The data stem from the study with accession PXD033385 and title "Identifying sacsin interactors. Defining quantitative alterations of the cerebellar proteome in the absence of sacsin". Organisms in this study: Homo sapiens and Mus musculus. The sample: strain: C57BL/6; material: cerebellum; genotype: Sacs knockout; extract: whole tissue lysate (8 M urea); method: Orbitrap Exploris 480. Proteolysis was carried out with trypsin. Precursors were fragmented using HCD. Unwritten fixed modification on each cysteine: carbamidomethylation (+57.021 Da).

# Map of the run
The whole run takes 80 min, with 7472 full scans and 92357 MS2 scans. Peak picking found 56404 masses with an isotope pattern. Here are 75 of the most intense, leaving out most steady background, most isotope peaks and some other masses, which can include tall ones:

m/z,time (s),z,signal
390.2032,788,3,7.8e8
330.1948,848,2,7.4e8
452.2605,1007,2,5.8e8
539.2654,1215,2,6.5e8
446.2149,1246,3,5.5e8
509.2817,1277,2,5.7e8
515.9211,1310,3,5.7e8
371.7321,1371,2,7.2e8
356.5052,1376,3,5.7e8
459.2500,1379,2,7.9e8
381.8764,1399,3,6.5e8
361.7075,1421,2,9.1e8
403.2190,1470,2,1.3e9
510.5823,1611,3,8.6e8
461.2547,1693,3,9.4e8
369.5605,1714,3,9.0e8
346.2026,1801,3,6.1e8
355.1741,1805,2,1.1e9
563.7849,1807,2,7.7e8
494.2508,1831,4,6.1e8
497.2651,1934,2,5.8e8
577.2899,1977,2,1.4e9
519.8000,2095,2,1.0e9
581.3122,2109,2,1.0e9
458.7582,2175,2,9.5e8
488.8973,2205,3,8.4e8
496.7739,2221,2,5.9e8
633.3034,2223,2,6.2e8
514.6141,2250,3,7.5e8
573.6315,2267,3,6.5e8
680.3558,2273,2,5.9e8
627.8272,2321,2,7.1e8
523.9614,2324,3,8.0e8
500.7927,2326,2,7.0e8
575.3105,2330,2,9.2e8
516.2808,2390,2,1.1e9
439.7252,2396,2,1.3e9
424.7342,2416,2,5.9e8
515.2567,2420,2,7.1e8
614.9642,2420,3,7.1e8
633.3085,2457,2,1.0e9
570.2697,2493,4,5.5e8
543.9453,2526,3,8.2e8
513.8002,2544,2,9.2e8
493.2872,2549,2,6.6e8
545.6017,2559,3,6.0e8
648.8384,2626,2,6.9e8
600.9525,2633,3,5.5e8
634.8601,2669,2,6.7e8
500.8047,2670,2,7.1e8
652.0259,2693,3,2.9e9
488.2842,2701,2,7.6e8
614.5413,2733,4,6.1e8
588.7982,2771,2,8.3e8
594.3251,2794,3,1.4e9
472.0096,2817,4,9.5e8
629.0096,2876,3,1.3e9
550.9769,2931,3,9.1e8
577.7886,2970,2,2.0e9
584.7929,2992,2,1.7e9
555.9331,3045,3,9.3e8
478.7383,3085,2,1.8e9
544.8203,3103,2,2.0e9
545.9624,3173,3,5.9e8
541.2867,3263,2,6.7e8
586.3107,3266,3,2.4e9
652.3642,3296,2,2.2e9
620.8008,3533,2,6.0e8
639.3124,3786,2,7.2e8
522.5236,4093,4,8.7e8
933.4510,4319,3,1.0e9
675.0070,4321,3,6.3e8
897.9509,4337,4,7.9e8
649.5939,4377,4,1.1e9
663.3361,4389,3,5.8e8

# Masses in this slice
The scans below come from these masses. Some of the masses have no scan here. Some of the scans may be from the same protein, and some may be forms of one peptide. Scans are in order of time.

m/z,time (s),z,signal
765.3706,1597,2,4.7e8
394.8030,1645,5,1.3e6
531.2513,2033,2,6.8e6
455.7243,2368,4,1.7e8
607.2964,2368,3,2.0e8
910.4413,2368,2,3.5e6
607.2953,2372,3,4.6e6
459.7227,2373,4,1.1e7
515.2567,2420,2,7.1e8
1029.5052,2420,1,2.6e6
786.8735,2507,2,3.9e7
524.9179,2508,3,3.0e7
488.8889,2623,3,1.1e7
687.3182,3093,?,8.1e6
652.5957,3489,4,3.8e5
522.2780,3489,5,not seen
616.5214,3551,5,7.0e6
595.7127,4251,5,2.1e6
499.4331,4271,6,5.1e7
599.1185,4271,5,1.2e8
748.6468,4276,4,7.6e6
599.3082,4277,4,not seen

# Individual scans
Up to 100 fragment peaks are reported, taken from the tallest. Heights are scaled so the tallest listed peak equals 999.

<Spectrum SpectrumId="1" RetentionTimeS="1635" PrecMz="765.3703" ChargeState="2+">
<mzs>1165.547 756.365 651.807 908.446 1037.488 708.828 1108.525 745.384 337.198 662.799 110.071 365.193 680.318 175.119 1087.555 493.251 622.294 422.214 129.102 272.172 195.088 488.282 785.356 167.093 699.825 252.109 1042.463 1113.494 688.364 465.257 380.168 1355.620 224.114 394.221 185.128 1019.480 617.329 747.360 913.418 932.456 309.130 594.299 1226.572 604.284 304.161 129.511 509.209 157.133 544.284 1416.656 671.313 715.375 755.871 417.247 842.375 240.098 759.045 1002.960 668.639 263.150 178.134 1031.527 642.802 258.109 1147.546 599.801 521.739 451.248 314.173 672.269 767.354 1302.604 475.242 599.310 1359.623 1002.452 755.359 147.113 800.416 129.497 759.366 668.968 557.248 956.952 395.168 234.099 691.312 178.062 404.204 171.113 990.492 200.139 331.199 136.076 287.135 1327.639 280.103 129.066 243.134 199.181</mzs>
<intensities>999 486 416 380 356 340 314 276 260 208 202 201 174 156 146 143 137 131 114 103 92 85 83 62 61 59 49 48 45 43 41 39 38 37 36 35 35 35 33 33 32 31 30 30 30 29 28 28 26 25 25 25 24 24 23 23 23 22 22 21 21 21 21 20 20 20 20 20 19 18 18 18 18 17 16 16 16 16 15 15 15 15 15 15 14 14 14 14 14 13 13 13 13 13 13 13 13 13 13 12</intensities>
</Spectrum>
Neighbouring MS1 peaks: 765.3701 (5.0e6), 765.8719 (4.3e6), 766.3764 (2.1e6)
Candidates:
1. IGGHGAEYGAEALER | firm
What each peak is: 175.119 [y1] | 304.161 [y2] | 417.247 [y3] | 488.282 [y4] | 617.329 [y5] | 688.364 [y6] | 745.384 [y7] | 908.446 [y8] | 1037.488 [y9] | 1108.525 [y10] | 1165.547 [y11] | 1302.604 [y12] | 651.807 [y12 2+] | 1359.623 [y13] | 680.318 [y13 2+] | 1416.656 [y14] | 708.828 [y14 2+] | 171.113 [b2] | 365.193 [b4] | 422.214 [b5] | 493.251 [b6] | 622.294 [b7] | 785.356 [b8] | 842.375 [b9] | 913.418 [b10] | 1042.463 [b11] | 1113.494 [b12] | 557.248 [b12 2+] | 1226.572 [b13] | 1355.620 [b14] | 287.135 [y2-NH3] | 599.310 [y5-H2O] | 1019.480 [y9-H2O] | 1147.546 [y11-H2O] | 642.802 [y12-H2O 2+] | 671.313 [y13-H2O 2+] | 699.825 [y14-H2O 2+] | 404.204 [b5-H2O] | 475.242 [b6-H2O] | 604.284 [b7-H2O] | 767.354 [b8-H2O] | 200.139 [a3] | 337.198 [a4] | 394.221 [a5] | 465.257 [a6] | 594.299 [a7] | 756.365 [parent-H2O 2+] | 129.066 [internal GA] | 157.133 [internal AL-CO] | 167.093 [internal GH-CO] | 185.128 [internal AL] | 195.088 [internal GH] | 240.098 [internal GAE-H2O] | 243.134 [internal LE] | 252.109 [internal GGH] | 258.109 [internal GAE] | 309.130 [internal GGHG] | 314.173 [internal EAL] | 395.168 [internal HGAE] | 110.071 [H immonium] | 136.076 [Y immonium]

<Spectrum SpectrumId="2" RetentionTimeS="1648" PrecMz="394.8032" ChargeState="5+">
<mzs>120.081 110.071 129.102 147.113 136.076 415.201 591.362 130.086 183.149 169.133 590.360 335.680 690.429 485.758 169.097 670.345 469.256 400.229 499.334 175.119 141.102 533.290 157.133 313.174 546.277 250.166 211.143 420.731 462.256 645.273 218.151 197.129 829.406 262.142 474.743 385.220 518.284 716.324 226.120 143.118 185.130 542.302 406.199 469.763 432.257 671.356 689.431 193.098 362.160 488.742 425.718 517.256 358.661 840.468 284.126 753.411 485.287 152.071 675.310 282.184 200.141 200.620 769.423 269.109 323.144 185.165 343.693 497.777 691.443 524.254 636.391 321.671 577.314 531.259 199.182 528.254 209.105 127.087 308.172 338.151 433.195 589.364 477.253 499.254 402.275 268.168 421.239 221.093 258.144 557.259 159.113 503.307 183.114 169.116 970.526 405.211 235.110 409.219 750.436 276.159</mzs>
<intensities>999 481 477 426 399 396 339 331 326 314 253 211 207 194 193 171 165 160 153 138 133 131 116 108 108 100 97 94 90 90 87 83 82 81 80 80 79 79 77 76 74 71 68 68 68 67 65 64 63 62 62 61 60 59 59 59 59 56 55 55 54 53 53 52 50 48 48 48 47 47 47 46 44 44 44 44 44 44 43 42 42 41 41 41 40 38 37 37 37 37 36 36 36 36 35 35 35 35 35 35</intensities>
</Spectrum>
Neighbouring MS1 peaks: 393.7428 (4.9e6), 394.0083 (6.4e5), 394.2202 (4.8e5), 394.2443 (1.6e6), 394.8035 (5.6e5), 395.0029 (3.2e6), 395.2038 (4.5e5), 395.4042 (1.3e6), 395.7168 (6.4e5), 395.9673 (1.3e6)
Candidates:
1. ARHHPADFTPAVHASLDK | fair
What each peak is: 147.113 [y1] | 262.142 [y2] | 462.256 [y4] | 533.290 [y5] | 769.423 [y7] | 385.220 [y7 2+] | 840.468 [y8] | 420.731 [y8 2+] | 469.256 [y9 2+] | 313.174 [y9 3+] | 670.345 [b6] | 335.680 [b6 2+] | 517.256 [b9 2+] | 129.102 [y1-H2O] | 130.086 [y1-NH3] | 258.144 [y5-H2O 2+] | 557.259 [b10-NH3 2+] | 268.168 [internal PAV] | 284.126 [internal PAD] | 308.172 [internal AVH] | 409.219 [internal HASL] | 110.071 [H immonium] | 120.081 [F immonium]

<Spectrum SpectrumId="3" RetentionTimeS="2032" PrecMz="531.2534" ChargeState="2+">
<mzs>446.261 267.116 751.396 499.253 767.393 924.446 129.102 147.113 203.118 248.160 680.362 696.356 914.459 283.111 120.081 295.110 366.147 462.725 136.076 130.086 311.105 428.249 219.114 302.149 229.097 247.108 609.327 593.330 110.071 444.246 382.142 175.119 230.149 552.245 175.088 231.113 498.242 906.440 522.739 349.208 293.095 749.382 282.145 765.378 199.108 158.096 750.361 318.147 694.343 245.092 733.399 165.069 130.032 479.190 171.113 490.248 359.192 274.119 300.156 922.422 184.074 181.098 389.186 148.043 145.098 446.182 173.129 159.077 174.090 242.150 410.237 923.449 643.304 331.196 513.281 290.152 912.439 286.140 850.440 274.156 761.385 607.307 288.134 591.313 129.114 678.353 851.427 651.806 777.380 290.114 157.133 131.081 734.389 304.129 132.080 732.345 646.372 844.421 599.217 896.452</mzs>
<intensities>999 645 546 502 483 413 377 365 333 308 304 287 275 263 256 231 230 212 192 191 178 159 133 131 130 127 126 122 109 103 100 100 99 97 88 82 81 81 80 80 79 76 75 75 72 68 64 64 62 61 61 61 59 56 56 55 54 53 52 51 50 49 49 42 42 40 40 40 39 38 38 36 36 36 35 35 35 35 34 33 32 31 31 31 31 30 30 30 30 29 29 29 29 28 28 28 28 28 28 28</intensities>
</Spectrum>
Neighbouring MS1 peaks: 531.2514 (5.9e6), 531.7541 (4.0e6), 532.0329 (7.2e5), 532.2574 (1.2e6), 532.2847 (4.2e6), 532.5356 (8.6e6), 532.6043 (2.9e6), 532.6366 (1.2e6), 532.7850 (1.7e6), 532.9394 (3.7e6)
Candidates: unknown

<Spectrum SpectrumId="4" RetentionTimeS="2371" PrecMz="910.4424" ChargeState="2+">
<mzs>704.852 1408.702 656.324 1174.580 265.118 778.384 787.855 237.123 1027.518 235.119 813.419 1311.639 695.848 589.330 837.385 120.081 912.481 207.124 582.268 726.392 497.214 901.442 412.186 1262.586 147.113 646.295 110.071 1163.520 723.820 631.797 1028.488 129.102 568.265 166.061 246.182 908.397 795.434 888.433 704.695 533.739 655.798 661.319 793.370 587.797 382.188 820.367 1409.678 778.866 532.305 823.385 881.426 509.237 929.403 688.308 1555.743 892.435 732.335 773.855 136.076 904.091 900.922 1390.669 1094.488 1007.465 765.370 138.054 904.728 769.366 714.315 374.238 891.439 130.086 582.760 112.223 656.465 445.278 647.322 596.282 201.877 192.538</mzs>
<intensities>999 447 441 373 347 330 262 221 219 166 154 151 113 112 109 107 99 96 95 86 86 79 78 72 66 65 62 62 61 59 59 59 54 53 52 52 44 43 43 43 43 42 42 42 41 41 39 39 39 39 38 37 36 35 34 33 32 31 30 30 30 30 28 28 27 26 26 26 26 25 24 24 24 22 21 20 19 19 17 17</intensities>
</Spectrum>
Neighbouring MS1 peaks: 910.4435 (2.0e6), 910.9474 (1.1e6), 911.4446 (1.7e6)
Candidates:
1. TYFPHFDVSHGSAQVK | firm
What each peak is: 147.113 [y1] | 246.182 [y2] | 374.238 [y3] | 445.278 [y4] | 532.305 [y5] | 589.330 [y6] | 726.392 [y7] | 813.419 [y8] | 912.481 [y9] | 1027.518 [y10] | 1174.580 [y11] | 587.797 [y11 2+] | 1311.639 [y12] | 656.324 [y12 2+] | 1408.702 [y13] | 704.852 [y13 2+] | 1555.743 [y14] | 778.384 [y14 2+] | 265.118 [b2] | 412.186 [b3] | 509.237 [b4] | 646.295 [b5] | 793.370 [b6] | 908.397 [b7] | 1007.465 [b8] | 1094.488 [b9] | 688.308 [b12 2+] | 723.820 [b13 2+] | 787.855 [b14 2+] | 837.385 [b15 2+] | 129.102 [y1-H2O] | 130.086 [y1-NH3] | 647.322 [y12-H2O 2+] | 1390.669 [y13-H2O] | 695.848 [y13-H2O 2+] | 769.366 [y14-H2O 2+] | 237.123 [a2] | 765.370 [a6] | 901.442 [parent-H2O 2+] | 207.124 [internal PH-CO] | 235.119 [internal PH] | 382.188 [internal FPH] | 497.214 [internal PHFD] | 596.282 [internal PHFDV] | 110.071 [H immonium] | 120.081 [F immonium] | 136.076 [Y immonium]

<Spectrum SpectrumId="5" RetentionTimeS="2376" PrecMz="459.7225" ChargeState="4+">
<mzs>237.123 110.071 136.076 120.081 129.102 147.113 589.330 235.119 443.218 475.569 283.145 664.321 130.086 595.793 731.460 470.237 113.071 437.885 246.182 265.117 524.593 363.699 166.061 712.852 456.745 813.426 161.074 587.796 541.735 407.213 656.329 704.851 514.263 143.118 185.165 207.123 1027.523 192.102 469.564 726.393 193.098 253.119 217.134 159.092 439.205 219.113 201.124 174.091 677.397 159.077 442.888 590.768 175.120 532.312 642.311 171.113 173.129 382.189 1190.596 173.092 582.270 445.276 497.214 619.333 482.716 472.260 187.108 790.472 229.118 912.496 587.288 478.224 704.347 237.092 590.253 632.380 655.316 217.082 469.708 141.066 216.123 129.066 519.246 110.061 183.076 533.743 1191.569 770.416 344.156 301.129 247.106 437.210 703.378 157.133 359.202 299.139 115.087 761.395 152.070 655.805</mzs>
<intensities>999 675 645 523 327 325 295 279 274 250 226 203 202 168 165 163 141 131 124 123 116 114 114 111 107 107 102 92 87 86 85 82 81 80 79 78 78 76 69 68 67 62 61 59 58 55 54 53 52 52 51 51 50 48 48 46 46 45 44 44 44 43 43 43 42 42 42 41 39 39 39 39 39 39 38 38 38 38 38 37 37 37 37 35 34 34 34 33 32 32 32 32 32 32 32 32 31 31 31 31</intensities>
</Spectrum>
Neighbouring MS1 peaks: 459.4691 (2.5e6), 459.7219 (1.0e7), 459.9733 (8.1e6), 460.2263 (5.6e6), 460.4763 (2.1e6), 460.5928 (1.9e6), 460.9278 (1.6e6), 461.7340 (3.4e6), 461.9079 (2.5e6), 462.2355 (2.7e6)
Candidates:
1. TYFPH[Oxidation]FDVSHGSAQVK | tentative
2. TYFP[Oxidation]HFDVSHGSAQVK | speculative
What each peak is under the best match: 147.113 [y1] | 246.182 [y2] | 445.276 [y4] | 532.312 [y5] | 589.330 [y6] | 726.393 [y7] | 363.699 [y7 2+] | 813.426 [y8] | 407.213 [y8 2+] | 912.496 [y9] | 456.745 [y9 2+] | 1027.523 [y10] | 514.263 [y10 2+] | 587.796 [y11 2+] | 664.321 [y12 2+] | 443.218 [y12 3+] | 712.852 [y13 2+] | 475.569 [y13 3+] | 524.593 [y14 3+] | 265.117 [b2] | 129.102 [y1-H2O] | 130.086 [y1-NH3] | 655.316 [y12-H2O 2+] | 655.805 [y12-NH3 2+] | 704.347 [y13-NH3 2+] | 247.106 [b2-H2O] | 237.123 [a2] | 141.066 [internal SA-H2O] | 159.077 [internal SA] | 187.108 [internal VS] | 301.129 [internal H[Oxidation]F] | 344.156 [internal GSAQ] | 110.071 [H immonium] | 120.081 [F immonium] | 136.076 [Y immonium]

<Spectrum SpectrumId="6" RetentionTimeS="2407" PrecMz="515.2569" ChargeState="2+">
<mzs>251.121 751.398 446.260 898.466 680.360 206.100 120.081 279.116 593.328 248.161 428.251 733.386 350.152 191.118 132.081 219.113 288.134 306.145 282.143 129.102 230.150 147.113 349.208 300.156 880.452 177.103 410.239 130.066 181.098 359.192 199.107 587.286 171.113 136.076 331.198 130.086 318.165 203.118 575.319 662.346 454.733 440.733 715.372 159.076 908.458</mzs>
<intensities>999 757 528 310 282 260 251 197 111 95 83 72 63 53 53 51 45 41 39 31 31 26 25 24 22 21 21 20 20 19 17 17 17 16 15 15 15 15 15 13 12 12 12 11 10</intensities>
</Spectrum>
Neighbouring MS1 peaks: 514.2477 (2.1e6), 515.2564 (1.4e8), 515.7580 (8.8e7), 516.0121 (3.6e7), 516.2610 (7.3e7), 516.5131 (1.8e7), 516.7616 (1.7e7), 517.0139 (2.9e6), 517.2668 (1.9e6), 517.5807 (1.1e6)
Candidates:
1. MFASFPTTK | firm
What each peak is: 147.113 [y1] | 248.161 [y2] | 349.208 [y3] | 446.260 [y4] | 593.328 [y5] | 680.360 [y6] | 751.398 [y7] | 898.466 [y8] | 279.116 [b2] | 350.152 [b3] | 129.102 [y1-H2O] | 130.086 [y1-NH3] | 230.150 [y2-H2O] | 331.198 [y3-H2O] | 428.251 [y4-H2O] | 575.319 [y5-H2O] | 662.346 [y6-H2O] | 733.386 [y7-H2O] | 880.452 [y8-H2O] | 440.733 [y8-H2O 2+] | 251.121 [a2] | 159.076 [internal AS] | 171.113 [internal PT-CO] | 181.098 [internal PT-H2O] | 191.118 [internal FA-CO] | 199.107 [internal PT] | 219.113 [internal FA] | 282.143 [internal PTT-H2O] | 288.134 [internal FAS-H2O] | 300.156 [internal PTT] | 306.145 [internal FAS] | 120.081 [F immonium]

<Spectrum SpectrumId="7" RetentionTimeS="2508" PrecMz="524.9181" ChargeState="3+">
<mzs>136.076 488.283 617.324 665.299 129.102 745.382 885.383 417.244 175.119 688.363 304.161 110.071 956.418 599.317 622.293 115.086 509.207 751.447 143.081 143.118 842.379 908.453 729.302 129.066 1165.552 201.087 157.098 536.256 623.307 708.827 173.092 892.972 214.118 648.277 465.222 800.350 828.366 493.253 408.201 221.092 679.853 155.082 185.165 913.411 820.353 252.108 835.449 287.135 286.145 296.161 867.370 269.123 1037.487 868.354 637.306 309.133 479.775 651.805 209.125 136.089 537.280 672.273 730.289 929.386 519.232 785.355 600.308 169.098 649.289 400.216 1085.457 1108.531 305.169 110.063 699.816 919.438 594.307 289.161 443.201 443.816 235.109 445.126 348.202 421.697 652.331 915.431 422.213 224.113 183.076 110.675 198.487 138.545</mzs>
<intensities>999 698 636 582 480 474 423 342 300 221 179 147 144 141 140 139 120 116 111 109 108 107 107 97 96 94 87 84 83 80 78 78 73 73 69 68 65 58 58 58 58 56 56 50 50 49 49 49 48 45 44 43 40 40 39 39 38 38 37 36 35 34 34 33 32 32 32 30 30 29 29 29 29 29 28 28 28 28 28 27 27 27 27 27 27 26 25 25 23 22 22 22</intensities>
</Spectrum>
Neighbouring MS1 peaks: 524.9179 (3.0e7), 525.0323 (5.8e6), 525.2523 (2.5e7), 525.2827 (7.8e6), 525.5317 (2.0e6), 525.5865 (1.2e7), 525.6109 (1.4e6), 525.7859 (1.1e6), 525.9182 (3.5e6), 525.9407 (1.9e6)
Compared with scan 1, the neutral mass is about 43.01 Da heavier. Shared peaks include scan 1's y6, y7, y8, y9, y10, y11, y12 2+ and y14 2+. Shifted by that mass: that scan's b2 to 214.118, b4 to 408.201, b5 to 465.222, b6 to 536.256, b7 to 665.299.
Candidates:
1. [Carbamyl]-IGGHGAEYGAEALER | good
What each peak is: 175.119 [y1] | 304.161 [y2] | 417.244 [y3] | 209.125 [y3 2+] | 488.283 [y4] | 617.324 [y5] | 688.363 [y6] | 745.382 [y7] | 908.453 [y8] | 1037.487 [y9] | 1108.531 [y10] | 1165.552 [y11] | 651.805 [y12 2+] | 708.827 [y14 2+] | 157.098 [b1] | 214.118 [b2] | 408.201 [b4] | 465.222 [b5] | 536.256 [b6] | 665.299 [b7] | 828.366 [b8] | 885.383 [b9] | 443.201 [b9 2+] | 956.418 [b10] | 1085.457 [b11] | 699.816 [b14 2+] | 287.135 [y2-NH3] | 400.216 [y3-NH3] | 599.317 [y5-H2O] | 867.370 [b9-H2O] | 129.102 [a1] | 637.306 [a7] | 129.066 [internal GA] | 173.092 [internal AE-CO] | 183.076 [internal AE-H2O] | 201.087 [internal AE] | 221.092 [internal YG] | 252.108 [internal GGH] | 309.133 [internal GGHG] | 110.071 [H immonium] | 136.076 [Y immonium]

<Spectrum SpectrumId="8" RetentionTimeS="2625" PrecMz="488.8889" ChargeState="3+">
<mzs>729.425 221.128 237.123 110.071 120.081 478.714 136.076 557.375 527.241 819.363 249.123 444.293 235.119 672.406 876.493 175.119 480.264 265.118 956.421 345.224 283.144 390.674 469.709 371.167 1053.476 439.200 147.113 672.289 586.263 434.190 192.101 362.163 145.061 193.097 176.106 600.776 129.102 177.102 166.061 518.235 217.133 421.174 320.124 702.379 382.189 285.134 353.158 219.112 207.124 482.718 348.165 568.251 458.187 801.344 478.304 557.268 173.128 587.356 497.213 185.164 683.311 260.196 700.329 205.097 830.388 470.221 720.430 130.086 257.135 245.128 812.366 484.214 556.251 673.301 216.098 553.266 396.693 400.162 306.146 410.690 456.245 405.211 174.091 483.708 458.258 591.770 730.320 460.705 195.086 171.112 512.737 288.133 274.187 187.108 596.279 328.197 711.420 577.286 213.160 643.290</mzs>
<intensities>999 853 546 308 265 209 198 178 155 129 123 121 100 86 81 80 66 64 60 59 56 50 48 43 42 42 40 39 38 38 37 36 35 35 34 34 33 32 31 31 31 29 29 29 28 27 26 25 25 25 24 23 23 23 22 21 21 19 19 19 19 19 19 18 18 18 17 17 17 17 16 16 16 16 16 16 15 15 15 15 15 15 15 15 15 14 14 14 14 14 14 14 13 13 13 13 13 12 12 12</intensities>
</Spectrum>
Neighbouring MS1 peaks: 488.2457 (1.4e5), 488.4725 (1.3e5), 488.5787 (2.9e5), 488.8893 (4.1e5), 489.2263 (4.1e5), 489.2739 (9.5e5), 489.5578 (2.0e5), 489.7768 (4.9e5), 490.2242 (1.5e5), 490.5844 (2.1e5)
Relative to scan 4, this peptide measures about 355.23 Da lighter. Recurring here: scan 4's b2. Shifted by that mass: that scan's y7 to 371.167 (y4 here), y9 to 557.268 (y6 here), y10 to 672.289 (y7 here), y11 to 819.363 (y8 here), y12 to 956.421 (y9 here).
Candidates:
1. TYFPHFDVSHGSA | firm
What each peak is: 371.167 [y4] | 557.268 [y6] | 672.289 [y7] | 819.363 [y8] | 956.421 [y9] | 478.714 [y9 2+] | 1053.476 [y10] | 527.241 [y10 2+] | 600.776 [y11 2+] | 265.118 [b2] | 216.098 [y3-H2O] | 353.158 [y4-H2O] | 469.709 [y9-H2O 2+] | 518.235 [y10-H2O 2+] | 591.770 [y11-H2O 2+] | 673.301 [y12-H2O 2+] | 237.123 [a2] | 382.189 [internal FPH] | 400.162 [internal HFD] | 497.213 [internal PHFD] | 596.279 [internal PHFDV] | 683.311 [internal PHFDVS] | 110.071 [H immonium] | 120.081 [F immonium] | 136.076 [Y immonium]

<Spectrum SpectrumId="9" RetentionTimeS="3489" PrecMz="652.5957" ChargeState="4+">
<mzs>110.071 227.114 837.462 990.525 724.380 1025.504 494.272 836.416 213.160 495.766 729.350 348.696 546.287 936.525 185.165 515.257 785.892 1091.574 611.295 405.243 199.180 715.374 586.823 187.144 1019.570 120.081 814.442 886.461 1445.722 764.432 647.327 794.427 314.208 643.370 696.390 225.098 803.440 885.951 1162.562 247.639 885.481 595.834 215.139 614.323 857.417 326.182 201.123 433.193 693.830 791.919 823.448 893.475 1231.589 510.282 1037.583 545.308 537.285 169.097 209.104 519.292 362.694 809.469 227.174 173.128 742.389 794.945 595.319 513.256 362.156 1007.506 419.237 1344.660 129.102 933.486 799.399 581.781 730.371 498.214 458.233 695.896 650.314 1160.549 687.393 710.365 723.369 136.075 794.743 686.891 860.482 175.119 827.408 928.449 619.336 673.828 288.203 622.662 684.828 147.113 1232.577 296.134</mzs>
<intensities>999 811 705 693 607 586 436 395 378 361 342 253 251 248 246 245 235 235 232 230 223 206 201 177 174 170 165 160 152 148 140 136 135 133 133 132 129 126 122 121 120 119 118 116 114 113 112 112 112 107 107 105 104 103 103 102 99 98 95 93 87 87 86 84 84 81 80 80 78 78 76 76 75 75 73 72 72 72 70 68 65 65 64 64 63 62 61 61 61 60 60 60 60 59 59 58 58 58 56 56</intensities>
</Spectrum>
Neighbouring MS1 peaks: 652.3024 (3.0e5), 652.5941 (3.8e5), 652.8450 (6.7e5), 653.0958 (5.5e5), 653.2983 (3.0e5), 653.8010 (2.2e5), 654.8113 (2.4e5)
Candidates:
1. LLSHCLLVTLASHHPADFTPAVHA | firm
What each peak is: 227.114 [y2] | 326.182 [y3] | 494.272 [y5] | 247.639 [y5 2+] | 595.319 [y6] | 742.389 [y7] | 857.417 [y8] | 928.449 [y9] | 1025.504 [y10] | 513.256 [y10 2+] | 1162.562 [y11] | 581.781 [y11 2+] | 650.314 [y12 2+] | 693.830 [y13 2+] | 729.350 [y14 2+] | 785.892 [y15 2+] | 836.416 [y16 2+] | 885.951 [y17 2+] | 227.174 [b2] | 314.208 [b3] | 611.295 [b5] | 724.380 [b6] | 362.694 [b6 2+] | 837.462 [b7] | 419.237 [b7 2+] | 936.525 [b8] | 1037.583 [b9] | 519.292 [b9 2+] | 933.486 [b17 2+] | 622.662 [b17 3+] | 794.427 [b22 3+] | 209.104 [y2-H2O] | 684.828 [y13-H2O 2+] | 827.408 [y16-H2O 2+] | 1019.570 [b9-H2O] | 199.180 [a2] | 696.390 [a6] | 809.469 [a7] | 169.097 [internal PA] | 173.128 [internal LS-CO] | 185.165 [internal LV-CO] | 187.144 [internal TL-CO] | 201.123 [internal LS] | 213.160 [internal LV] | 215.139 [internal TL] | 225.098 [internal SH] | 296.134 [internal ASH] | 362.156 [internal SHH] | 433.193 [internal ASHH] | 498.214 [internal LSHC] | 110.071 [H immonium] | 120.081 [F immonium]

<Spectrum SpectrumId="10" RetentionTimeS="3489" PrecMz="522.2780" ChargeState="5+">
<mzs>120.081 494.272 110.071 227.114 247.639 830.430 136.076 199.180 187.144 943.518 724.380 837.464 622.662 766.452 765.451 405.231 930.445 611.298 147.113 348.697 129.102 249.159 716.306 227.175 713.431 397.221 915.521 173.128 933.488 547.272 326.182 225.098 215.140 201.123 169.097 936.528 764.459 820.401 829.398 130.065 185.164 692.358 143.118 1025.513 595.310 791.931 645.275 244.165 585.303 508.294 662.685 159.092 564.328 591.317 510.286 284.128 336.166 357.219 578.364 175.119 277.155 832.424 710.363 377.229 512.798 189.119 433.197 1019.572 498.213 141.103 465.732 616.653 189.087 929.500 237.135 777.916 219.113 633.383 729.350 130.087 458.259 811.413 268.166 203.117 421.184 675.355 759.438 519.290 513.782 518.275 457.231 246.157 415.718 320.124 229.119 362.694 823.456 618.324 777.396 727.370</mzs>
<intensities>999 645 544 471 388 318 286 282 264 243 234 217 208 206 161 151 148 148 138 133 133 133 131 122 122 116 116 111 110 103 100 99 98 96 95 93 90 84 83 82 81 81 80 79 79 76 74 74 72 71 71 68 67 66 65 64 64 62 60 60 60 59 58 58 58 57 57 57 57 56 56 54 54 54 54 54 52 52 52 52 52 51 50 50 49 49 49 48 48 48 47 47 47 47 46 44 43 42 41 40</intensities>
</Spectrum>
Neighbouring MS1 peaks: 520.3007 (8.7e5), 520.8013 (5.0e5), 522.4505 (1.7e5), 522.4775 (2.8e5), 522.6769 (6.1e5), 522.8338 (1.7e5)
Same neutral mass as scan 9, in a different charge state and at about the same time. The peaks in common include scan 9's b17 2+, b17 3+, y2, y3, y5, y5 2+, y10 and y14 2+.
Candidates:
1. LLSHCLLVTLASHHPADFTPAVHA | firm
What each peak is: 227.114 [y2] | 326.182 [y3] | 397.221 [y4] | 494.272 [y5] | 247.639 [y5 2+] | 1025.513 [y10] | 729.350 [y14 2+] | 227.175 [b2] | 611.298 [b5] | 724.380 [b6] | 362.694 [b6 2+] | 837.464 [b7] | 936.528 [b8] | 519.290 [b9 2+] | 791.931 [b14 2+] | 933.488 [b17 2+] | 622.662 [b17 3+] | 1019.572 [b9-H2O] | 510.286 [b9-H2O 2+] | 199.180 [a2] | 141.103 [internal PA-CO] | 169.097 [internal PA] | 173.128 [internal LS-CO] | 187.144 [internal TL-CO] | 201.123 [internal LS] | 215.140 [internal TL] | 225.098 [internal SH] | 237.135 [internal VH] | 268.166 [internal PAV] | 421.184 [internal HPAD] | 433.197 [internal ASHH] | 498.213 [internal LSHC] | 110.071 [H immonium] | 120.081 [F immonium]

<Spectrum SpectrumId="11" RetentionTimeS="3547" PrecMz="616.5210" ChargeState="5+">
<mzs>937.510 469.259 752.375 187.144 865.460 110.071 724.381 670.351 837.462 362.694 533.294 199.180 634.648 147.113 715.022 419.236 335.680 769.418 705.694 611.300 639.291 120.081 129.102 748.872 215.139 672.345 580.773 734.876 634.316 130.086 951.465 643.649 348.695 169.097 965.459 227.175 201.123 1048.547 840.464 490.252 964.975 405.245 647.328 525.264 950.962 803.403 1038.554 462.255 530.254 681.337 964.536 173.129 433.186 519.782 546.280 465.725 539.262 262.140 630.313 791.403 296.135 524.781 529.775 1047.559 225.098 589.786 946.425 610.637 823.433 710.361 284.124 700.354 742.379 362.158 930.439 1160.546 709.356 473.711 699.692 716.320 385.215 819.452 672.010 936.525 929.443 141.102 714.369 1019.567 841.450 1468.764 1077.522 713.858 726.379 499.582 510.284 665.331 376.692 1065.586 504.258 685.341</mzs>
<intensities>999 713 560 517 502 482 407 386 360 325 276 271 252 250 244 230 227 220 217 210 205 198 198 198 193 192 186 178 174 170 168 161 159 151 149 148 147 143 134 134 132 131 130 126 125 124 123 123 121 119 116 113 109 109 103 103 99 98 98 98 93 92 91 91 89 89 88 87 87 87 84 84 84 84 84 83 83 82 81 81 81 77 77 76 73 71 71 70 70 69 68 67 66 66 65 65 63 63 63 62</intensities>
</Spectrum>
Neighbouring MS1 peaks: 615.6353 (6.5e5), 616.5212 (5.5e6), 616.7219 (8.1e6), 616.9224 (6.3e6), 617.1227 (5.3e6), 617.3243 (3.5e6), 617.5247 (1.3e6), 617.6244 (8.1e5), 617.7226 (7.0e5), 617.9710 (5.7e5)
Candidates: no peptide assigned

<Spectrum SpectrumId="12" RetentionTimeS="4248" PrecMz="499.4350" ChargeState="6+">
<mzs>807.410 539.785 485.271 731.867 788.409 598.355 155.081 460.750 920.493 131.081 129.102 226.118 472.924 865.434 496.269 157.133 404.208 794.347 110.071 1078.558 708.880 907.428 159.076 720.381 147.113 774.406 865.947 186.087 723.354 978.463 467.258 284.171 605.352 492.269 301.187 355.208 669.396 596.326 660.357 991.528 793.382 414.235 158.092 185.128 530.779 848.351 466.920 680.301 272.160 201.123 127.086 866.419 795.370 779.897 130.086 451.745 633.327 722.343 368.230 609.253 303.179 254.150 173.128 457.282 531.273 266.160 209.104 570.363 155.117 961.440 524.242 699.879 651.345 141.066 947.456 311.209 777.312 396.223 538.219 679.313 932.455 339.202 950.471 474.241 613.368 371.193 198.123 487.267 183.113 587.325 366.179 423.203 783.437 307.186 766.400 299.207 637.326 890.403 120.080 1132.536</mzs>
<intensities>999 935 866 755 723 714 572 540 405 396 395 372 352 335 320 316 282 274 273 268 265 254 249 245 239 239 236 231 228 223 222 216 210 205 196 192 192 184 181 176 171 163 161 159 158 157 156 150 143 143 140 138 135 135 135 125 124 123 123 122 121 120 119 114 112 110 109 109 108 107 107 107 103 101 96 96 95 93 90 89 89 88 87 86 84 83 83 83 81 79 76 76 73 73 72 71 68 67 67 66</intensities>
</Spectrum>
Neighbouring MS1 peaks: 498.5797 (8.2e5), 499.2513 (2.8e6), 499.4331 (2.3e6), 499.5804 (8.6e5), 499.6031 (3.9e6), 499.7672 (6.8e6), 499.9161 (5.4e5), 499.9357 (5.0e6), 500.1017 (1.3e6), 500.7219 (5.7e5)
Candidates:
1. KVADALANAAGHLDDLPGALSALSDLHAHK | firm
What each peak is: 147.113 [y1] | 284.171 [y2] | 355.208 [y3] | 492.269 [y4] | 605.352 [y5] | 303.179 [y5 2+] | 720.381 [y6] | 807.410 [y7] | 404.208 [y7 2+] | 920.493 [y8] | 460.750 [y8 2+] | 991.528 [y9] | 496.269 [y9 2+] | 1078.558 [y10] | 539.785 [y10 2+] | 596.326 [y11 2+] | 660.357 [y13 2+] | 708.880 [y14 2+] | 472.924 [y14 3+] | 299.207 [b3] | 414.235 [b4] | 485.271 [b5] | 598.355 [b6] | 669.396 [b7] | 783.437 [b8] | 731.867 [b15 2+] | 788.409 [b16 2+] | 129.102 [y1-H2O] | 130.086 [y1-NH3] | 266.160 [y2-H2O] | 451.745 [y8-H2O 2+] | 487.267 [y9-H2O 2+] | 530.779 [y10-H2O 2+] | 531.273 [y10-NH3 2+] | 587.325 [y11-H2O 2+] | 651.345 [y13-H2O 2+] | 699.879 [y14-H2O 2+] | 396.223 [b4-H2O] | 467.258 [b5-H2O] | 723.354 [b15-NH3 2+] | 779.897 [b16-NH3 2+] | 570.363 [a6] | 127.086 [internal PG-CO] | 131.081 [internal SA-CO] | 141.066 [internal SA-H2O] | 155.081 [internal PG] | 157.133 [internal AL-CO] | 158.092 [internal AN-CO] | 159.076 [internal SA] | 173.128 [internal LS-CO] | 183.113 [internal LS-H2O] | 185.128 [internal AL] | 186.087 [internal AN] | 201.123 [internal LS] | 209.104 [internal HA] | 226.118 [internal PGA] | 254.150 [internal ALS-H2O] | 272.160 [internal ALS] | 339.202 [internal LPGA] | 366.179 [internal HLD] | 371.193 [internal ADAL] | 110.071 [H immonium]

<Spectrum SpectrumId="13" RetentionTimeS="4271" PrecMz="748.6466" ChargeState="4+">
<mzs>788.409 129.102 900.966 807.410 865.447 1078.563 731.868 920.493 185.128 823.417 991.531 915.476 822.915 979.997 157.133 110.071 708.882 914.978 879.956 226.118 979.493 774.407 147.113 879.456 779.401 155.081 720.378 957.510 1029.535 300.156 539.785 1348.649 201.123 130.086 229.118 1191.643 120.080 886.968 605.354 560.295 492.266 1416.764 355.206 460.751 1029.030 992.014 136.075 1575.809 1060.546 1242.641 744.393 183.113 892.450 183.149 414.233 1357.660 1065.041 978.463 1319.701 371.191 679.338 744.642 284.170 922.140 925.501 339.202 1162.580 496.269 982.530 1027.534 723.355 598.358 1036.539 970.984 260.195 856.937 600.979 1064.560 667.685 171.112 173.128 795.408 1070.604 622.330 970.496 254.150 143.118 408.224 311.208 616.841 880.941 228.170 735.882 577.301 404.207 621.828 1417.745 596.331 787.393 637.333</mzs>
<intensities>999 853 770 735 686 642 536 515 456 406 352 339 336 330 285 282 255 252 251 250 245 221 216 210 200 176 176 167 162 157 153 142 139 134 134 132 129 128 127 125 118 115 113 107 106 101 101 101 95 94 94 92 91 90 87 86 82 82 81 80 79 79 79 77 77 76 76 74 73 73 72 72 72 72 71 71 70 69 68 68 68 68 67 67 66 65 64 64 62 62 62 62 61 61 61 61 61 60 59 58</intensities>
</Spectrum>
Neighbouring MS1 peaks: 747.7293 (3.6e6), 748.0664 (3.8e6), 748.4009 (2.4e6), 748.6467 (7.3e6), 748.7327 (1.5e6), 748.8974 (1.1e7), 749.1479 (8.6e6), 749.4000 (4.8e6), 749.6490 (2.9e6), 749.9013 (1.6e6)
Same neutral mass as scan 12, at another charge and at about the same time. Shared peaks include that scan's y8, y8 2+, y9, y9 2+, y10, y10 2+, y11 2+ and y14 2+.
Candidates:
1. KVADALANAAGHLDDLPGALSALSDLHAHK | firm
What each peak is: 147.113 [y1] | 284.170 [y2] | 355.206 [y3] | 492.266 [y4] | 605.354 [y5] | 720.378 [y6] | 807.410 [y7] | 404.207 [y7 2+] | 920.493 [y8] | 460.751 [y8 2+] | 991.531 [y9] | 496.269 [y9 2+] | 1078.563 [y10] | 539.785 [y10 2+] | 1191.643 [y11] | 596.331 [y11 2+] | 1319.701 [y13] | 1416.764 [y14] | 708.882 [y14 2+] | 922.140 [y28 3+] | 228.170 [b2] | 414.233 [b4] | 598.358 [b6] | 925.501 [b10] | 982.530 [b11] | 560.295 [b12 2+] | 616.841 [b13 2+] | 731.868 [b15 2+] | 1575.809 [b16] | 788.409 [b16 2+] | 865.447 [b18 2+] | 577.301 [b18 3+] | 900.966 [b19 2+] | 600.979 [b19 3+] | 957.510 [b20 2+] | 667.685 [b21 3+] | 1036.539 [b22 2+] | 129.102 [y1-H2O] | 130.086 [y1-NH3] | 1060.546 [y10-H2O] | 723.355 [b15-NH3 2+] | 779.401 [b16-H2O 2+] | 856.937 [b18-NH3 2+] | 892.450 [b19-NH3 2+] | 992.014 [b21-H2O 2+] | 1027.534 [b22-H2O 2+] | 744.393 [parent-NH3 4+] | 143.118 [internal VA-CO] | 155.081 [internal PG] | 157.133 [internal AL-CO] | 171.112 [internal VA] | 173.128 [internal LS-CO] | 183.113 [internal LS-H2O] | 185.128 [internal AL] | 201.123 [internal LS] | 226.118 [internal PGA] | 229.118 [internal LD] | 300.156 [internal DAL] | 339.202 [internal LPGA] | 371.191 [internal ADAL] | 110.071 [H immonium] | 744.642 [parent-NH3 4+ isotope]

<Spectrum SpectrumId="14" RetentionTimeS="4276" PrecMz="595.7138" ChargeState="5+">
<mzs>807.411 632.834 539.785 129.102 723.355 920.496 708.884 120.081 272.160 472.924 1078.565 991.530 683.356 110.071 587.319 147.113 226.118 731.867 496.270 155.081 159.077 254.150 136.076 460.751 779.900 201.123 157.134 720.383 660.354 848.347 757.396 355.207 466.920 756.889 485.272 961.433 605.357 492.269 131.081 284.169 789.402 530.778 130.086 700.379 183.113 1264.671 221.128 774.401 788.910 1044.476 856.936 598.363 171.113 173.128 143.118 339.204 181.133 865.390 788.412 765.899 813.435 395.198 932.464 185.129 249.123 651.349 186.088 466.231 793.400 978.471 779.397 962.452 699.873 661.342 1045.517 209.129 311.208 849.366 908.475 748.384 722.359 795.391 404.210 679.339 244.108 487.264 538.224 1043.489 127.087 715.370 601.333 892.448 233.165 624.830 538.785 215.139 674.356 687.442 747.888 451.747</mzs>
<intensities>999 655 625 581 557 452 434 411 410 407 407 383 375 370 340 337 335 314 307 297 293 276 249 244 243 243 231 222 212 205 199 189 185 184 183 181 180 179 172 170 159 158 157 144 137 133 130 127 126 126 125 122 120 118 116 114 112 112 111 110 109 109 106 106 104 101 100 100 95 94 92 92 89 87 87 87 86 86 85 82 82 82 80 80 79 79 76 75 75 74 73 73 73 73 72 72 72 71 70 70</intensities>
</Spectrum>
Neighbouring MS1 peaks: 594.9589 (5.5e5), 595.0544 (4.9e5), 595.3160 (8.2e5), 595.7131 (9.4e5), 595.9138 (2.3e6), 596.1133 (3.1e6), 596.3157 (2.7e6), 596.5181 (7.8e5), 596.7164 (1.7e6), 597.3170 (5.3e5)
Candidates: unidentified

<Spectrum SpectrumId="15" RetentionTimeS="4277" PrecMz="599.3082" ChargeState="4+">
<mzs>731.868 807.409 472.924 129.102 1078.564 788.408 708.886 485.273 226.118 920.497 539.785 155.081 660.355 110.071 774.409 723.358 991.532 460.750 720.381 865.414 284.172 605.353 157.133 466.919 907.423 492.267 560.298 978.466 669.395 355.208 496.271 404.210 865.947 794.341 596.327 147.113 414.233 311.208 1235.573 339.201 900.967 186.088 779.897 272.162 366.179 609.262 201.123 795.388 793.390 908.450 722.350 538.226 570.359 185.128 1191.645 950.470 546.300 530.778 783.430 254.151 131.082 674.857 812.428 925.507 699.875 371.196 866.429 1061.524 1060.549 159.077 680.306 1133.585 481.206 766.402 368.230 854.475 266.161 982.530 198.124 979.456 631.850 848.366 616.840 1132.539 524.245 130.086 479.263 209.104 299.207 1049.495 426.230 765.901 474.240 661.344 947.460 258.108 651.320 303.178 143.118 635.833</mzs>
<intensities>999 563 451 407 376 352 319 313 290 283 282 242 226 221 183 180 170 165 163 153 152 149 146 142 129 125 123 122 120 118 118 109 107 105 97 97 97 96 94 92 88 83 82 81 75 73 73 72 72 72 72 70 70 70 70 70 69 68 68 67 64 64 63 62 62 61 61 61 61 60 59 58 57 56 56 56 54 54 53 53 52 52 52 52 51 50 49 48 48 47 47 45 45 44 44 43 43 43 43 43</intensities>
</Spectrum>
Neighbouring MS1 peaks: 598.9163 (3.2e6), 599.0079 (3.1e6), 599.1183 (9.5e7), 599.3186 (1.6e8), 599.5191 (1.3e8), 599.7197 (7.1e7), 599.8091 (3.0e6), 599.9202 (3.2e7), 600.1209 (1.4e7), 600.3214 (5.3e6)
Relative to scan 13, this peptide measures about 597.35 Da lighter. Recurring here: that scan's y8 2+, y9, y9 2+, y10, y10 2+, y11, y11 2+ and y14 2+. Shifted by that mass: scan 13's b16 to 978.466 (b10 here).
Candidates:
1. ANAAGHLDDLPGALSALSDLHAHK | firm
What each peak is: 147.113 [y1] | 284.172 [y2] | 355.208 [y3] | 492.267 [y4] | 605.353 [y5] | 303.178 [y5 2+] | 720.381 [y6] | 807.409 [y7] | 404.210 [y7 2+] | 920.497 [y8] | 460.750 [y8 2+] | 991.532 [y9] | 496.271 [y9 2+] | 1078.564 [y10] | 539.785 [y10 2+] | 1191.645 [y11] | 596.327 [y11 2+] | 631.850 [y12 2+] | 660.355 [y13 2+] | 708.886 [y14 2+] | 472.924 [y14 3+] | 186.088 [b2] | 978.466 [b10] | 1132.539 [b12] | 129.102 [y1-H2O] | 130.086 [y1-NH3] | 266.161 [y2-H2O] | 1060.549 [y10-H2O] | 530.778 [y10-H2O 2+] | 699.875 [y14-H2O 2+] | 950.470 [a10] | 131.082 [internal SA-CO] | 155.081 [internal PG] | 157.133 [internal AL-CO] | 159.077 [internal SA] | 185.128 [internal AL] | 201.123 [internal LS] | 209.104 [internal HA] | 226.118 [internal PGA] | 254.151 [internal ALS-H2O] | 272.162 [internal ALS] | 339.201 [internal LPGA] | 366.179 [internal HLD] | 481.206 [internal HLDD] | 110.071 [H immonium]

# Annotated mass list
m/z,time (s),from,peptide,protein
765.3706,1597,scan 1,IGGHGAEYGAEALER,Hba (or a close relative)
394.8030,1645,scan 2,ARHHPADFTPAVHASLDK (uncertain),"a variant or close relative of Hba, if the peptide is right"
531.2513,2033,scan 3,not assigned,-
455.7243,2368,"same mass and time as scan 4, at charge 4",TYFPHFDVSHGSAQVK,Hba (or a close relative)
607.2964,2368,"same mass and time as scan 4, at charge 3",TYFPHFDVSHGSAQVK,Hba (or a close relative)
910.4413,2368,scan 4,TYFPHFDVSHGSAQVK,Hba (or a close relative)
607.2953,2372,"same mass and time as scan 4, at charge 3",TYFPHFDVSHGSAQVK,Hba (or a close relative)
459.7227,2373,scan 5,TYFPH[Oxidation]FDVSHGSAQVK (only a guess),"Hba (or a close relative), if the peptide is right"
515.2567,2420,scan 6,MFASFPTTK,Hba (or a close relative)
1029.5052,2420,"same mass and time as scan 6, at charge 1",MFASFPTTK,Hba (or a close relative)
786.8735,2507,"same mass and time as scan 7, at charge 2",[Carbamyl]-IGGHGAEYGAEALER,Hba (or a close relative)
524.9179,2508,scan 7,[Carbamyl]-IGGHGAEYGAEALER,Hba (or a close relative)
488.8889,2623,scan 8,TYFPHFDVSHGSA,Hba (or a close relative)
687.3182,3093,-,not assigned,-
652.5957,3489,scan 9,LLSHCLLVTLASHHPADFTPAVHA,Hba (or a close relative)
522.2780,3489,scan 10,LLSHCLLVTLASHHPADFTPAVHA,Hba (or a close relative)
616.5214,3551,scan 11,not assigned,-
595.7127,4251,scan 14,not assigned,-
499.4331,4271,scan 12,KVADALANAAGHLDDLPGALSALSDLHAHK,a variant or close relative of Hba
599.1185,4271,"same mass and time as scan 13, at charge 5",KVADALANAAGHLDDLPGALSALSDLHAHK,a variant or close relative of Hba
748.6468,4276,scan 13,KVADALANAAGHLDDLPGALSALSDLHAHK,a variant or close relative of Hba
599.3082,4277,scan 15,ANAAGHLDDLPGALSALSDLHAHK,a variant or close relative of Hba

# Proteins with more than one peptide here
- Scans 1, 4, 6, 7, 8, 9, 10, 12, 13 and 15: 7 peptides of Hemoglobin subunit alpha (Hba, P01942) or of its close relatives. Scans 2 and 5 may belong here too.